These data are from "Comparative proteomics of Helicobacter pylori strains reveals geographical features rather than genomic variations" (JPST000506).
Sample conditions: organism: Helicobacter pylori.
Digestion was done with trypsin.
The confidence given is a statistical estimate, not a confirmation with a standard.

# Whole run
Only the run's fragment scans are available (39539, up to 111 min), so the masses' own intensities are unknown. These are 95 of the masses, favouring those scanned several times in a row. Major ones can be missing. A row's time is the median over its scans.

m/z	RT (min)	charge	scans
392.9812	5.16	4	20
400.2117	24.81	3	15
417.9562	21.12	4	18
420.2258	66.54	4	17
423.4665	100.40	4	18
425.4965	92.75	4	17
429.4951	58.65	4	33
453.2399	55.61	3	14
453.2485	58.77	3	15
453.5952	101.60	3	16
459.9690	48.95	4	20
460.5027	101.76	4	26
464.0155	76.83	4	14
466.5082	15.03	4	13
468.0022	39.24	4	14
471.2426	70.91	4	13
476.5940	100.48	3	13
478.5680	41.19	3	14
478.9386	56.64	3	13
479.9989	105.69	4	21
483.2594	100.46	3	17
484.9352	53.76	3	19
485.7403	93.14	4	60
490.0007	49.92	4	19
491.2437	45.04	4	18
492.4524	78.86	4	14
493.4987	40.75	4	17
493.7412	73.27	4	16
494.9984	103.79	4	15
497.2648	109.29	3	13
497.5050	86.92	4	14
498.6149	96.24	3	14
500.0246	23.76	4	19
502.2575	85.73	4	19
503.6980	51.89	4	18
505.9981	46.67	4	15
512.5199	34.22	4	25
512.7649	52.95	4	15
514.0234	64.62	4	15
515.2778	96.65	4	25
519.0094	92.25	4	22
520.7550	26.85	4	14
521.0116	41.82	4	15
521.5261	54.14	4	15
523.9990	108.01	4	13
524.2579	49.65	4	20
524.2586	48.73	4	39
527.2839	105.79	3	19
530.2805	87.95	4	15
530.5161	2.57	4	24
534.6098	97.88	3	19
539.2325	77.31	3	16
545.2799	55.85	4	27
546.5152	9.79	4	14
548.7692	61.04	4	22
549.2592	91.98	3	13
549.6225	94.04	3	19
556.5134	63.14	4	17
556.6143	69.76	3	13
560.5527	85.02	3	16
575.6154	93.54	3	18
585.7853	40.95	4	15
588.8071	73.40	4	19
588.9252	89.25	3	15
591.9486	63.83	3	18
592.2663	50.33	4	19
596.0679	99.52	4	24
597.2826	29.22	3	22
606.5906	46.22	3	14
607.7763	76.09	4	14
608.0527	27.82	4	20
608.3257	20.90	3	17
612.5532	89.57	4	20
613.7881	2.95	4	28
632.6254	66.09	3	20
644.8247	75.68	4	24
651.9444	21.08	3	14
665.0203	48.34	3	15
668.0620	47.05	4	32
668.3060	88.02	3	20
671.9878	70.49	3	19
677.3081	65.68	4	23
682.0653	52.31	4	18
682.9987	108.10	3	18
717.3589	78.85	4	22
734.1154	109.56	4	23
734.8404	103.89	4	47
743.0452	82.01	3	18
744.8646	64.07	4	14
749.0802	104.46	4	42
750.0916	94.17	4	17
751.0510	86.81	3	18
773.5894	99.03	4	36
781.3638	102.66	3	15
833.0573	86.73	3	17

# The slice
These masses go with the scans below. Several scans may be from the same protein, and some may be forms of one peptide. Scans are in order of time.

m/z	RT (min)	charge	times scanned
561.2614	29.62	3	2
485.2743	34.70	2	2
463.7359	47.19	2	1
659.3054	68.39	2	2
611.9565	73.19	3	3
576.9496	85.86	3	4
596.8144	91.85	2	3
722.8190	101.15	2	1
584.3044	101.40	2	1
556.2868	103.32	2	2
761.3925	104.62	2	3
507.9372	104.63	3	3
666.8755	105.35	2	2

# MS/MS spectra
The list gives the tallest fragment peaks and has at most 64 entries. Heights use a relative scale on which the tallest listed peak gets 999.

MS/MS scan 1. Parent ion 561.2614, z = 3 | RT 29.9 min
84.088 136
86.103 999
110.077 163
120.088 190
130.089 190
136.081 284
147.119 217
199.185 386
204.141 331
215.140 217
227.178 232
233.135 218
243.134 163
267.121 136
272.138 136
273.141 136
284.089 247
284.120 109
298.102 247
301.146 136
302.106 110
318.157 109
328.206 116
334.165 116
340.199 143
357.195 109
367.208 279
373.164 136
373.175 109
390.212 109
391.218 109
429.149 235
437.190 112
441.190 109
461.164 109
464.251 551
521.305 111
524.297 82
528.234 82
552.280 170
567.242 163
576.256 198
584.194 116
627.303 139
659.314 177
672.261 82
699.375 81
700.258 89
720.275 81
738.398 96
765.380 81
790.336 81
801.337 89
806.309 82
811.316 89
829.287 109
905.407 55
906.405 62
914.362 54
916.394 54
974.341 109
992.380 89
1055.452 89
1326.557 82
Assigned peaks: 204.141 [y2 +GK] | 367.208 [y3 +Y] | 464.251 [y4 +P] | 627.303 [y5 +Y] | 1326.557 [y11] | 227.178 [b2 +IL] | 1055.452 [b9] | 528.234 [b9++] | 130.089 [y1-NH3] | 199.185 [a2] | 461.164 [C(+57.02)HY internal]
Possible peptides:
- ILEGDVMC(+57.02)HYPYGK	0.90

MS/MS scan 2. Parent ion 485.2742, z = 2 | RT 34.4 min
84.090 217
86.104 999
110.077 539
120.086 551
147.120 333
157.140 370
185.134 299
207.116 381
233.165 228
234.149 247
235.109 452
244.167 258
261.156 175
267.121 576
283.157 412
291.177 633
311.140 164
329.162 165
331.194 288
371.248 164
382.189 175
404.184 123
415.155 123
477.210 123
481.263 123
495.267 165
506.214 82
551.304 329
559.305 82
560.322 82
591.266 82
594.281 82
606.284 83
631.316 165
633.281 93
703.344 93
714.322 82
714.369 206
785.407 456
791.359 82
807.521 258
Assigned peaks: 234.149 [y2 +SK] | 291.177 [y3 +G] | 551.304 [y5 +FI] | 714.369 [y6 +Y] | 785.407 [y7 +A] | 185.134 [b2 +AL] | 495.267 [LAYF internal]
Possible peptides:
- ALAYFIGSK	0.99

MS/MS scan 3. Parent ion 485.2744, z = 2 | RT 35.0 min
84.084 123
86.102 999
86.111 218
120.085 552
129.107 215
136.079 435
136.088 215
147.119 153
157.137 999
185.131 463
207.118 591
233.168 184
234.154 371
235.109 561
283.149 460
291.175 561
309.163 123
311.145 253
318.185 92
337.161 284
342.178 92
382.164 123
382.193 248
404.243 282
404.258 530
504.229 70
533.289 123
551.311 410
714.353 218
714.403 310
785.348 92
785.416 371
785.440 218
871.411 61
Same precursor as scan 2. The peaks in common include scan 2's b2, y2, y3, y5 and y7.
Assigned peaks: 147.119 [y1 +K] | 234.154 [y2 +S] | 291.175 [y3 +G] | 404.243 [y4 +I] | 551.311 [y5 +F] | 714.403 [y6 +Y] | 785.416 [y7 +A] | 185.131 [b2 +AL] | 129.107 [y1-H2O] | 533.289 [y5-H2O] | 157.137 [a2] | 318.185 [FIG internal] | 84.084 [Imm-K-NH3] | 120.085 [Imm-F] | 136.079 [Imm-Y]
Possible peptides:
- ALAYFIGSK	0.99

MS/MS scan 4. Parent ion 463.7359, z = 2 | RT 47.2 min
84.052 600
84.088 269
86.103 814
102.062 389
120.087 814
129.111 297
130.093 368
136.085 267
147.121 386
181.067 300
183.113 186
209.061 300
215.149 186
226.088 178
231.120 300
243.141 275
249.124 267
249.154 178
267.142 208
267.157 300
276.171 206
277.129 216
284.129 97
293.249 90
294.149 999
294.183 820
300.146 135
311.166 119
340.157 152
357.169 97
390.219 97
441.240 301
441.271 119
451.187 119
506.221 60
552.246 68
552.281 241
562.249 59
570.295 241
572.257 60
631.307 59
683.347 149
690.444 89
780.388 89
Assigned peaks: 294.183 [y2 +FK] | 441.240 [y3 +F] | 570.295 [y4 +E] | 357.169 [b3 +ENL] | 276.171 [y2-H2O] | 552.281 [y4-H2O] | 277.129 [y4-NH3++] | 780.388 [y6-NH3] | 390.219 [y6-H2O++] | 226.088 [b2-H2O] | 340.157 [b3-NH3]
Possible peptides:
- ENLEFFK	0.98

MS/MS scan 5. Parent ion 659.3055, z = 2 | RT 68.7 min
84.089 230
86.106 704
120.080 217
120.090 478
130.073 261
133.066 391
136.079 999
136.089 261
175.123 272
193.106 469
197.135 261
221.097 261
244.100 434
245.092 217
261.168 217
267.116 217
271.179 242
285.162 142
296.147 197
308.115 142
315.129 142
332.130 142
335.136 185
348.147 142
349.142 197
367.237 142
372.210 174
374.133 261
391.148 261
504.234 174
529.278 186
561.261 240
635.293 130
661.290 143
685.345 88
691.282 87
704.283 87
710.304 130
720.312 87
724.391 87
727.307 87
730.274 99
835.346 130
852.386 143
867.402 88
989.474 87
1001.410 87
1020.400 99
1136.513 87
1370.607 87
Assigned peaks: no ion series assigned
Possible peptides: no reliable match

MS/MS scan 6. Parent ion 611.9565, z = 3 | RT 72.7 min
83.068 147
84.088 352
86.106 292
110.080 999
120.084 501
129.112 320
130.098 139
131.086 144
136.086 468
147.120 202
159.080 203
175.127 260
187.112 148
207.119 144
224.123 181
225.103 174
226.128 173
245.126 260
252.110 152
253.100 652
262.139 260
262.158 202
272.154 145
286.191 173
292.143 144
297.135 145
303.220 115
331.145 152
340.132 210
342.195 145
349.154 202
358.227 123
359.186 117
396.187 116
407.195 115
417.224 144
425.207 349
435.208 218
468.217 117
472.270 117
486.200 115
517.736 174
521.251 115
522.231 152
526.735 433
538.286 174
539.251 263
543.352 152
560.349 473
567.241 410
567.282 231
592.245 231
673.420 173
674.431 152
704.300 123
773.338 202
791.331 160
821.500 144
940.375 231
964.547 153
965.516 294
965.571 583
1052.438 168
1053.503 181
Assigned peaks: 262.139 [y2 +DK] | 425.207 [y3 +Y] | 538.286 [y4 +L] | 253.100 [b2 +HD] | 340.132 [b3 +S] | 567.241 [b5 +LN] | 704.300 [b6 +H] | 791.331 [b7 +S] | 396.187 [b7++] | 1052.438 [b9 +FN] | 526.735 [b9++] | 592.245 [b10++ +M] | 407.195 [y3-H2O] | 521.251 [y4-NH3] | 435.208 [b4-H2O] | 773.338 [b7-H2O] | 517.736 [b9-H2O++] | 225.103 [a2] | 539.251 [a5] | 331.145 [SFN-H2O internal] | 349.154 [SFN internal]
Possible peptides:
- HDSLNHSFNMLLYDK	0.99

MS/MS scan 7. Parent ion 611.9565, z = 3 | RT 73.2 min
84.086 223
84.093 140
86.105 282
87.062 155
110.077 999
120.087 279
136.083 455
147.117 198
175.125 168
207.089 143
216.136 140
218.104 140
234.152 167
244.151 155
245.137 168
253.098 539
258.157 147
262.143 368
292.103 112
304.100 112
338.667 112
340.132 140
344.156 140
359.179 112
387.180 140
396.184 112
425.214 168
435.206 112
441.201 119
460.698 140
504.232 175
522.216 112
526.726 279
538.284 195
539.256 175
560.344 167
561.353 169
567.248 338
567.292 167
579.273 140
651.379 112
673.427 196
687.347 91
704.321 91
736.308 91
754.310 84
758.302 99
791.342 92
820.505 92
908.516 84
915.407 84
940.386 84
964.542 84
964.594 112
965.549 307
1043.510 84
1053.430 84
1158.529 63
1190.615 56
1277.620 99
Same precursor as scan 6. The peaks in common include that scan's b3, b5, b7, b7++, b9++, y2, y3 and y4.
Assigned peaks: 147.117 [y1 +K] | 262.143 [y2 +D] | 425.214 [y3 +Y] | 538.284 [y4 +L] | 651.379 [y5 +L] | 1043.510 [y8 +FNM] | 253.098 [b2 +HD] | 340.132 [b3 +S] | 567.248 [b5 +LN] | 704.321 [b6 +H] | 791.342 [b7 +S] | 396.184 [b7++] | 526.726 [b9++ +FN] | 435.206 [b4-H2O] | 218.104 [b4-H2O++] | 344.156 [b6-NH3++] | 387.180 [b7-H2O++] | 460.698 [b8-H2O++] | 110.077 [a1] | 539.256 [a5] | 359.179 [NML internal]
Possible peptides:
- HDSLNHSFNMLLYDK	0.99

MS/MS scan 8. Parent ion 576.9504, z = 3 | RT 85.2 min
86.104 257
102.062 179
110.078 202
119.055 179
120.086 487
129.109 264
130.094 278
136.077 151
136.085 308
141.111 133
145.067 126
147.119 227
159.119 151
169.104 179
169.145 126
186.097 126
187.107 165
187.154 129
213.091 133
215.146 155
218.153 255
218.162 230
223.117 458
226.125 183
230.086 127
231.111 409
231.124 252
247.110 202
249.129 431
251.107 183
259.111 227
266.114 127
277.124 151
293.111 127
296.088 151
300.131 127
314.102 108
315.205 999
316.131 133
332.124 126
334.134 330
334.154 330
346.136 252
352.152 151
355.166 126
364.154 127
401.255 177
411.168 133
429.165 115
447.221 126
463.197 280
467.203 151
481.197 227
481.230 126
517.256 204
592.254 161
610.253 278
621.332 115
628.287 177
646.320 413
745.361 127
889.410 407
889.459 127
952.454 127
Assigned peaks: 147.119 [y1 +K] | 218.153 [y2 +A] | 315.205 [y3 +P] | 517.256 [y5 +SD] | 646.320 [y6 +E] | 745.361 [y7 +V] | 889.410 [y9 +GS] | 277.124 [b2 +EF] | 364.154 [b3 +S] | 628.287 [y6-H2O] | 259.111 [b2-H2O] | 346.136 [b3-H2O] | 610.253 [b5-H2O] | 249.129 [a2] | 352.152 [SYT internal] | 429.165 [ESDP internal] | 136.077 [Imm-Y]
Possible peptides:
- EFSYTIVGSVESDPAK	0.99

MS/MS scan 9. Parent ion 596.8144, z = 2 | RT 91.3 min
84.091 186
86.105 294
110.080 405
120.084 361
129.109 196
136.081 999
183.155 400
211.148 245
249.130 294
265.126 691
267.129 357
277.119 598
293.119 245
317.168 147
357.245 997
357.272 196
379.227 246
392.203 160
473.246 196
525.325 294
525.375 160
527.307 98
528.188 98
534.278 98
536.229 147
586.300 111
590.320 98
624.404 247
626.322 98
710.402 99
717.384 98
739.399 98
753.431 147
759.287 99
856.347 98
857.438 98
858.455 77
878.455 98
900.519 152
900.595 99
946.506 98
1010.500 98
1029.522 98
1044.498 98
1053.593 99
Assigned peaks: 357.245 [y3 +PLK] | 525.325 [y5 +PA] | 624.404 [y6 +V] | 753.431 [y7 +E] | 900.519 [y8 +F] | 1029.522 [y9 +E] | 293.119 [b2 +YE] | 136.081 [a1] | 265.126 [a2] | 379.227 [PAPL internal]
Possible peptides:
- YEFEVPAPLK	0.99

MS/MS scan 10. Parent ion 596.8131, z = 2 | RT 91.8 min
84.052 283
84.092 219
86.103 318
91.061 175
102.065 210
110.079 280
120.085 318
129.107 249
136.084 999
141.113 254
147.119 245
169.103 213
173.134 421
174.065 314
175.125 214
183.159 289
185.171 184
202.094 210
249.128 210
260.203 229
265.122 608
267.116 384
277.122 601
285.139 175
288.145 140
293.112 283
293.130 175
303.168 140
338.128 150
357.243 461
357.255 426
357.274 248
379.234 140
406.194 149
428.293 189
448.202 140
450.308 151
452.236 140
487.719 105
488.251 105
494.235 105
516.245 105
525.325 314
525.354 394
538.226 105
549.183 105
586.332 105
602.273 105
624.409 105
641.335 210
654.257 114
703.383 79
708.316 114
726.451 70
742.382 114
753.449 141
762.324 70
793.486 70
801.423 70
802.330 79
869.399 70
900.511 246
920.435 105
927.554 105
The same precursor as scan 9. Recurring here: that scan's b2, y3, y6 and y8.
Assigned peaks: 147.119 [y1 +K] | 260.203 [y2 +L] | 357.255 [y3 +P] | 428.293 [y4 +A] | 525.354 [y5 +P] | 624.409 [y6 +V] | 753.449 [y7 +E] | 900.511 [y8 +F] | 293.112 [b2 +YE] | 265.122 [a2]
Possible peptides:
- YEFEVPAPLK	0.99

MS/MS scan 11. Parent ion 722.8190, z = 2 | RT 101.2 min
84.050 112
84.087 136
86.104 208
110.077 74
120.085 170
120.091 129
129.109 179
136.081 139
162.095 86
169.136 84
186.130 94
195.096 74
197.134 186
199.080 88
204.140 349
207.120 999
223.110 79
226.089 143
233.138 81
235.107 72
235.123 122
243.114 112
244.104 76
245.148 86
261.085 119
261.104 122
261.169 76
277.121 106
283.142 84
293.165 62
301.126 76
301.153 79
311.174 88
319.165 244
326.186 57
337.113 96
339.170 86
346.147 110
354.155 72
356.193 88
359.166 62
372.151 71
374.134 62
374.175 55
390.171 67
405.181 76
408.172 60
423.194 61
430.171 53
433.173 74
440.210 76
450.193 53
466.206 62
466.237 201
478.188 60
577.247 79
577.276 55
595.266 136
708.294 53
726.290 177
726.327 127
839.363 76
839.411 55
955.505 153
Assigned peaks: 204.140 [y2 +GK] | 319.165 [y3 +D] | 466.237 [y4 +F] | 595.266 [y5 +E] | 726.327 [y6 +M] | 839.411 [y7 +I] | 235.107 [b2 +SF] | 478.188 [b4 +EN] | 186.130 [y2-H2O] | 301.153 [y3-H2O] | 577.276 [y5-H2O] | 708.294 [y6-H2O] | 346.147 [b3-H2O] | 207.120 [a2] | 356.193 [NQI internal] | 372.151 [ENQ internal] | 374.175 [IME internal] | 120.085 [Imm-F]
Possible peptides:
- SFENQIMEFDGK	0.99

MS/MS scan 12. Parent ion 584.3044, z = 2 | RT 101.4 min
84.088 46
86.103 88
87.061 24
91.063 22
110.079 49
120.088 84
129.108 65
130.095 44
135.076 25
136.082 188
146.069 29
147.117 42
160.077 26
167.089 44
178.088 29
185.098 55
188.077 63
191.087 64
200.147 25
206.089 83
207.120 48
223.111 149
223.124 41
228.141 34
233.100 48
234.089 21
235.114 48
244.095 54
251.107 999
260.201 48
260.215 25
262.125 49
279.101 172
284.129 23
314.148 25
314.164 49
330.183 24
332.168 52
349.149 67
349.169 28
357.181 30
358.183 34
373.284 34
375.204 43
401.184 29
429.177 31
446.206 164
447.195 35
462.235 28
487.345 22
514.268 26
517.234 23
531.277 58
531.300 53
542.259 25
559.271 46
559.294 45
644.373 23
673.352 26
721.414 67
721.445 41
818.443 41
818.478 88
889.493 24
Assigned peaks: 147.117 [y1 +K] | 260.201 [y2 +L] | 373.284 [y3 +I] | 487.345 [y4 +N] | 721.414 [y6 +SF] | 818.478 [y7 +P] | 889.493 [y8 +A] | 279.101 [b2 +DY] | 447.195 [b4 +AP] | 429.177 [b4-H2O] | 251.107 [a2] | 332.168 [YAP internal] | 349.149 [SFN internal] | 375.204 [FNI internal] | 446.206 [PSFN internal] | 462.235 [SFNI internal] | 559.294 [PSFNI internal]
Possible peptides:
- DYAPSFNILK	0.98

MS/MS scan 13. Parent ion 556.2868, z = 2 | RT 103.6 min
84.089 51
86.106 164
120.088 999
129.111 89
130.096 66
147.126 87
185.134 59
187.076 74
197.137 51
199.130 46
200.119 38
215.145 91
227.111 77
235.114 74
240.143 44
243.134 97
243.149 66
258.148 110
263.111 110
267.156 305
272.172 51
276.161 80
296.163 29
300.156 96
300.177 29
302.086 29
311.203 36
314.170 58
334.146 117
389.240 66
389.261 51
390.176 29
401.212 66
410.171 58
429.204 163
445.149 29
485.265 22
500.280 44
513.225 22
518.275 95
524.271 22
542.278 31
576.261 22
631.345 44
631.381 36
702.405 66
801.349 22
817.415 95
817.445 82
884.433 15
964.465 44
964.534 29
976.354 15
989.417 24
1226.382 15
Assigned peaks: 276.161 [y2 +EK] | 389.240 [y3 +L] | 518.275 [y4 +E] | 631.381 [y5 +L] | 702.405 [y6 +A] | 817.445 [y7 +D] | 964.465 [y8 +F] | 410.171 [b3 +FFD] | 258.148 [y2-H2O] | 500.280 [y4-H2O] | 576.261 [b5-H2O] | 267.156 [a2] | 296.163 [ALE-H2O internal] | 300.156 [DAL internal] | 314.170 [ALE internal] | 334.146 [FDA internal] | 429.204 [DALE internal] | 485.265 [LELE internal]
Possible peptides:
- FFDALELEK	0.99

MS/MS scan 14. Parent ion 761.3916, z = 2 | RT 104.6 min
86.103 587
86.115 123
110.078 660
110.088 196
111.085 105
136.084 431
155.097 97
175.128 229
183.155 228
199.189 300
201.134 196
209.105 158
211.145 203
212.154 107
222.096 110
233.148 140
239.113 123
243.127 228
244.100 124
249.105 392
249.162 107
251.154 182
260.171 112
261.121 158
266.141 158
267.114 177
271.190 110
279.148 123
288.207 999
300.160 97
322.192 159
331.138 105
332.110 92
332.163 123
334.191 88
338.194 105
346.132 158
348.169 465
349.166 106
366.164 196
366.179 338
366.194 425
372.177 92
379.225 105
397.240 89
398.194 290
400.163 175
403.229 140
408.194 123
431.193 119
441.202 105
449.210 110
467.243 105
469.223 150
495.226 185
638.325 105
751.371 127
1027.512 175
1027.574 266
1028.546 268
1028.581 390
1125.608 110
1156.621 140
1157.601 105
Assigned peaks: 288.207 [y2 +LR] | 403.229 [y3 +D] | 1027.574 [y9] | 1156.621 [y10 +E] | 366.179 [b3 +DLH] | 495.226 [b4 +E] | 638.325 [y11-H2O++] | 348.169 [b3-H2O] | 338.194 [a3] | 397.240 [PLVS internal] | 349.166 [b3-H2O M+1]
Possible peptides:
- DLHEPLVSIDDLR	0.90

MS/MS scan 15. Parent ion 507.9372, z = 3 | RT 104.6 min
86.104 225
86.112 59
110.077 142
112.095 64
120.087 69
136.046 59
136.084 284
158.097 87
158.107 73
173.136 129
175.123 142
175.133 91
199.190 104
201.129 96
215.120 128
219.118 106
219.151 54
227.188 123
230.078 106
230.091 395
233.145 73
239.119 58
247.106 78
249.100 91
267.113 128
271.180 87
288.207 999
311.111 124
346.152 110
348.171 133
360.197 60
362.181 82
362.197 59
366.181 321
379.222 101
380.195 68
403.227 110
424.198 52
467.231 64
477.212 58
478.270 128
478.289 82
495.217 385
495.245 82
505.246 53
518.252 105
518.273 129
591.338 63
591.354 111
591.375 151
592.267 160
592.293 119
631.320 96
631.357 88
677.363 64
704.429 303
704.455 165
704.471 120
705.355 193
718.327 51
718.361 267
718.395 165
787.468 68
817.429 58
Same neutral mass as scan 14, in a different charge state and at about the same time. Recurring here: scan 14's b3, b4, y2 and y3.
Assigned peaks: 175.123 [y1 +R] | 288.207 [y2 +L] | 403.227 [y3 +D] | 518.252 [y4 +D] | 631.357 [y5 +I] | 718.361 [y6 +S] | 817.429 [y7 +V] | 366.181 [b3 +DLH] | 495.217 [b4 +E] | 592.267 [b5 +P] | 705.355 [b6 +L] | 158.097 [y1-NH3] | 271.180 [y2-NH3] | 348.171 [b3-H2O] | 477.212 [b4-H2O] | 201.129 [a2] | 677.363 [a6] | 362.181 [LHE-H2O internal] | 380.195 [LHE internal]
Possible peptides:
- DLHEPLVSIDDLR	0.99

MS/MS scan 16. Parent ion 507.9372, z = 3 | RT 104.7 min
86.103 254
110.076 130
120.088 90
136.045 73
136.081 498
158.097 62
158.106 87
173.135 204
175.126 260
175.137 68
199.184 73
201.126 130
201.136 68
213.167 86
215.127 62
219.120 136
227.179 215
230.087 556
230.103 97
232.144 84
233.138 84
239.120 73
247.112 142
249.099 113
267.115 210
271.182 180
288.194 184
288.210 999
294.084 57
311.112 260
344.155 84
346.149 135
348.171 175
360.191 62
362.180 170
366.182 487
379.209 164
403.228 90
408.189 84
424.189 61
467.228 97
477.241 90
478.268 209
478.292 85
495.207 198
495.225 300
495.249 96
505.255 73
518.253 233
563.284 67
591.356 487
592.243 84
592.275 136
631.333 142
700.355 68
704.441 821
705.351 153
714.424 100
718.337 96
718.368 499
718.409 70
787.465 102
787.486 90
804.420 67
The same precursor as scan 15 and at about the same time. Recurring here: scan 15's b4, b5, b6, y1, y2, y3, y4 and y6.
Assigned peaks: 175.126 [y1 +R] | 288.210 [y2 +L] | 403.228 [y3 +D] | 518.253 [y4 +D] | 631.333 [y5 +I] | 718.368 [y6 +S] | 366.182 [b3 +DLH] | 495.225 [b4 +E] | 592.275 [b5 +P] | 705.351 [b6 +L] | 804.420 [b7 +V] | 158.097 [y1-NH3] | 271.182 [y2-NH3] | 700.355 [y6-H2O] | 348.171 [b3-H2O] | 201.126 [a2] | 467.228 [a4] | 477.241 [LHEP internal]
Possible peptides:
- DLHEPLVSIDDLR	0.99

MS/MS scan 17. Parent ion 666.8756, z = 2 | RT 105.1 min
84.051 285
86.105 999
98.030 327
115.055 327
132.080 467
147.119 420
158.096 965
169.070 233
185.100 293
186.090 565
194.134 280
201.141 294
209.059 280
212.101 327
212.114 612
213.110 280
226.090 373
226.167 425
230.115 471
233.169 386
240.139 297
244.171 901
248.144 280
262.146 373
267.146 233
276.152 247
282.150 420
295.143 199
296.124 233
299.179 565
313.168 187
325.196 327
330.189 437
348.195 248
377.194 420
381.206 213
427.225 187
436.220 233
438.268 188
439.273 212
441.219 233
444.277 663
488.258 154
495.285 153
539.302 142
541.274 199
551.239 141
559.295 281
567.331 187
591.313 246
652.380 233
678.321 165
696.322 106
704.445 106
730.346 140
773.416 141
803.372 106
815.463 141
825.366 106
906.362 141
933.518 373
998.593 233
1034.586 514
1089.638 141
Assigned peaks: 147.119 [y1 +K] | 244.171 [y2 +P] | 444.277 [y4 +SL] | 704.445 [y6 +FI] | 933.518 [y8 +TQ] | 1034.586 [y9 +T] | 186.090 [b2 +NA] | 299.179 [b3 +L] | 1089.638 [b10] | 815.463 [y7-NH3] | 282.150 [b3-NH3] | 158.096 [a2] | 330.189 [FIS-H2O internal] | 348.195 [FIS internal] | 377.194 [TQF internal]
Possible peptides:
- NALTTQFISLPK	0.99

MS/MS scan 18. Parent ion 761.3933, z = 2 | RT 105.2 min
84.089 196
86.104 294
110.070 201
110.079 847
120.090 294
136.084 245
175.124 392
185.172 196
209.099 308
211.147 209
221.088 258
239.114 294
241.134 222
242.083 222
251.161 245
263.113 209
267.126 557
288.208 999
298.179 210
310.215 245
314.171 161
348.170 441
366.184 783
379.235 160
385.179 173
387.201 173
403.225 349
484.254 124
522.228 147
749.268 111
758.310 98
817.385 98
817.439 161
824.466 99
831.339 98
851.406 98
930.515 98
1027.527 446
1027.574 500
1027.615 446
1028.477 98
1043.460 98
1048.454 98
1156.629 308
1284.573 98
The same precursor as scan 14. Shared peaks include scan 14's b3, y2, y3, y9 and y10.
Assigned peaks: 175.124 [y1 +R] | 288.208 [y2 +L] | 403.225 [y3 +D] | 817.439 [y7] | 930.515 [y8 +L] | 1027.574 [y9 +P] | 1156.629 [y10 +E] | 366.184 [b3 +DLH] | 348.170 [b3-H2O] | 310.215 [PLV internal] | 110.070 [Imm-H]
Possible peptides:
- DLHEPLVSIDDLR	0.99

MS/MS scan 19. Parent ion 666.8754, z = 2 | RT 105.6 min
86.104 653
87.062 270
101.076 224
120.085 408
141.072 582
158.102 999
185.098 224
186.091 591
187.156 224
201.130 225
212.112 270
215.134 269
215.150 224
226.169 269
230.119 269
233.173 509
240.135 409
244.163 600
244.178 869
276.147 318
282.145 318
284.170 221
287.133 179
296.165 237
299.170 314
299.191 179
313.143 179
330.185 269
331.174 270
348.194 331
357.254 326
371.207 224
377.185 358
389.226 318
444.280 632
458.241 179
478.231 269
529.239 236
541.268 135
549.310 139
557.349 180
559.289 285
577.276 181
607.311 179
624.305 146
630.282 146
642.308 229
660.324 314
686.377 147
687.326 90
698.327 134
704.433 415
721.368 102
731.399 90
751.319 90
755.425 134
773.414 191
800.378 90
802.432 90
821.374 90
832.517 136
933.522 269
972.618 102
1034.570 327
Same precursor as scan 17. Recurring here: that scan's b2, b3, y4, y6, y8 and y9.
Assigned peaks: 244.163 [y2 +PK] | 357.254 [y3 +L] | 444.280 [y4 +S] | 557.349 [y5 +I] | 704.433 [y6 +F] | 832.517 [y7 +Q] | 933.522 [y8 +T] | 1034.570 [y9 +T] | 186.091 [b2 +NA] | 299.170 [b3 +L] | 282.145 [b3-NH3] | 330.185 [FIS-H2O internal] | 348.194 [FIS internal] | 377.185 [TQF internal] | 478.231 [TTQF internal]
Possible peptides:
- NALTTQFISLPK	0.99

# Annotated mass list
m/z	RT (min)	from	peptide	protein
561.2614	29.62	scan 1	ILEGDVMC(+57.02)HYPYGK	truD
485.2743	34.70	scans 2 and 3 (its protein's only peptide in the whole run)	ALAYFIGSK	HAAAP family serine/threonine permease (A0AAX0RJH8) (rests on one peptide)
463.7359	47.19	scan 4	ENLEFFK	truD
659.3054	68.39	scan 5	unassigned	-
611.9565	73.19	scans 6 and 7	HDSLNHSFNMLLYDK	Lipoprotein (A0A7K1P0Z7)
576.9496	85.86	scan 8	EFSYTIVGSVESDPAK	greA
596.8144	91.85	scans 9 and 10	YEFEVPAPLK	a variant or close relative of fliW
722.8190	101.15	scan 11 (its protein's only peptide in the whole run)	SFENQIMEFDGK	DUF448 domain-containing protein (A0A2J9KIA3) (rests on one peptide)
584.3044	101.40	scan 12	DYAPSFNILK	Lipoprotein (A0A7K1P0Z7)
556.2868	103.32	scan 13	FFDALELEK	truD
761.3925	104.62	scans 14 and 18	DLHEPLVSIDDLR	Alpha-(1,3)-fucosyltransferase (A0A377IR29)
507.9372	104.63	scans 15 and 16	DLHEPLVSIDDLR	Alpha-(1,3)-fucosyltransferase (A0A377IR29)
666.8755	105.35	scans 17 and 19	NALTTQFISLPK	truD

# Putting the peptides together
- Scans 1, 4, 13, 17 and 19: 4 peptides of tRNA pseudouridine synthase D (truD, A0AAE7TR42). These scans cover residues 83-94, 229-235 and 258-280 of its 381 residues.
- Scans 6, 7 and 12: 2 peptides of Lipoprotein (F7218_05150, A0A7K1P0Z7). These scans cover residues 88-97 and 146-160 of its 185 residues.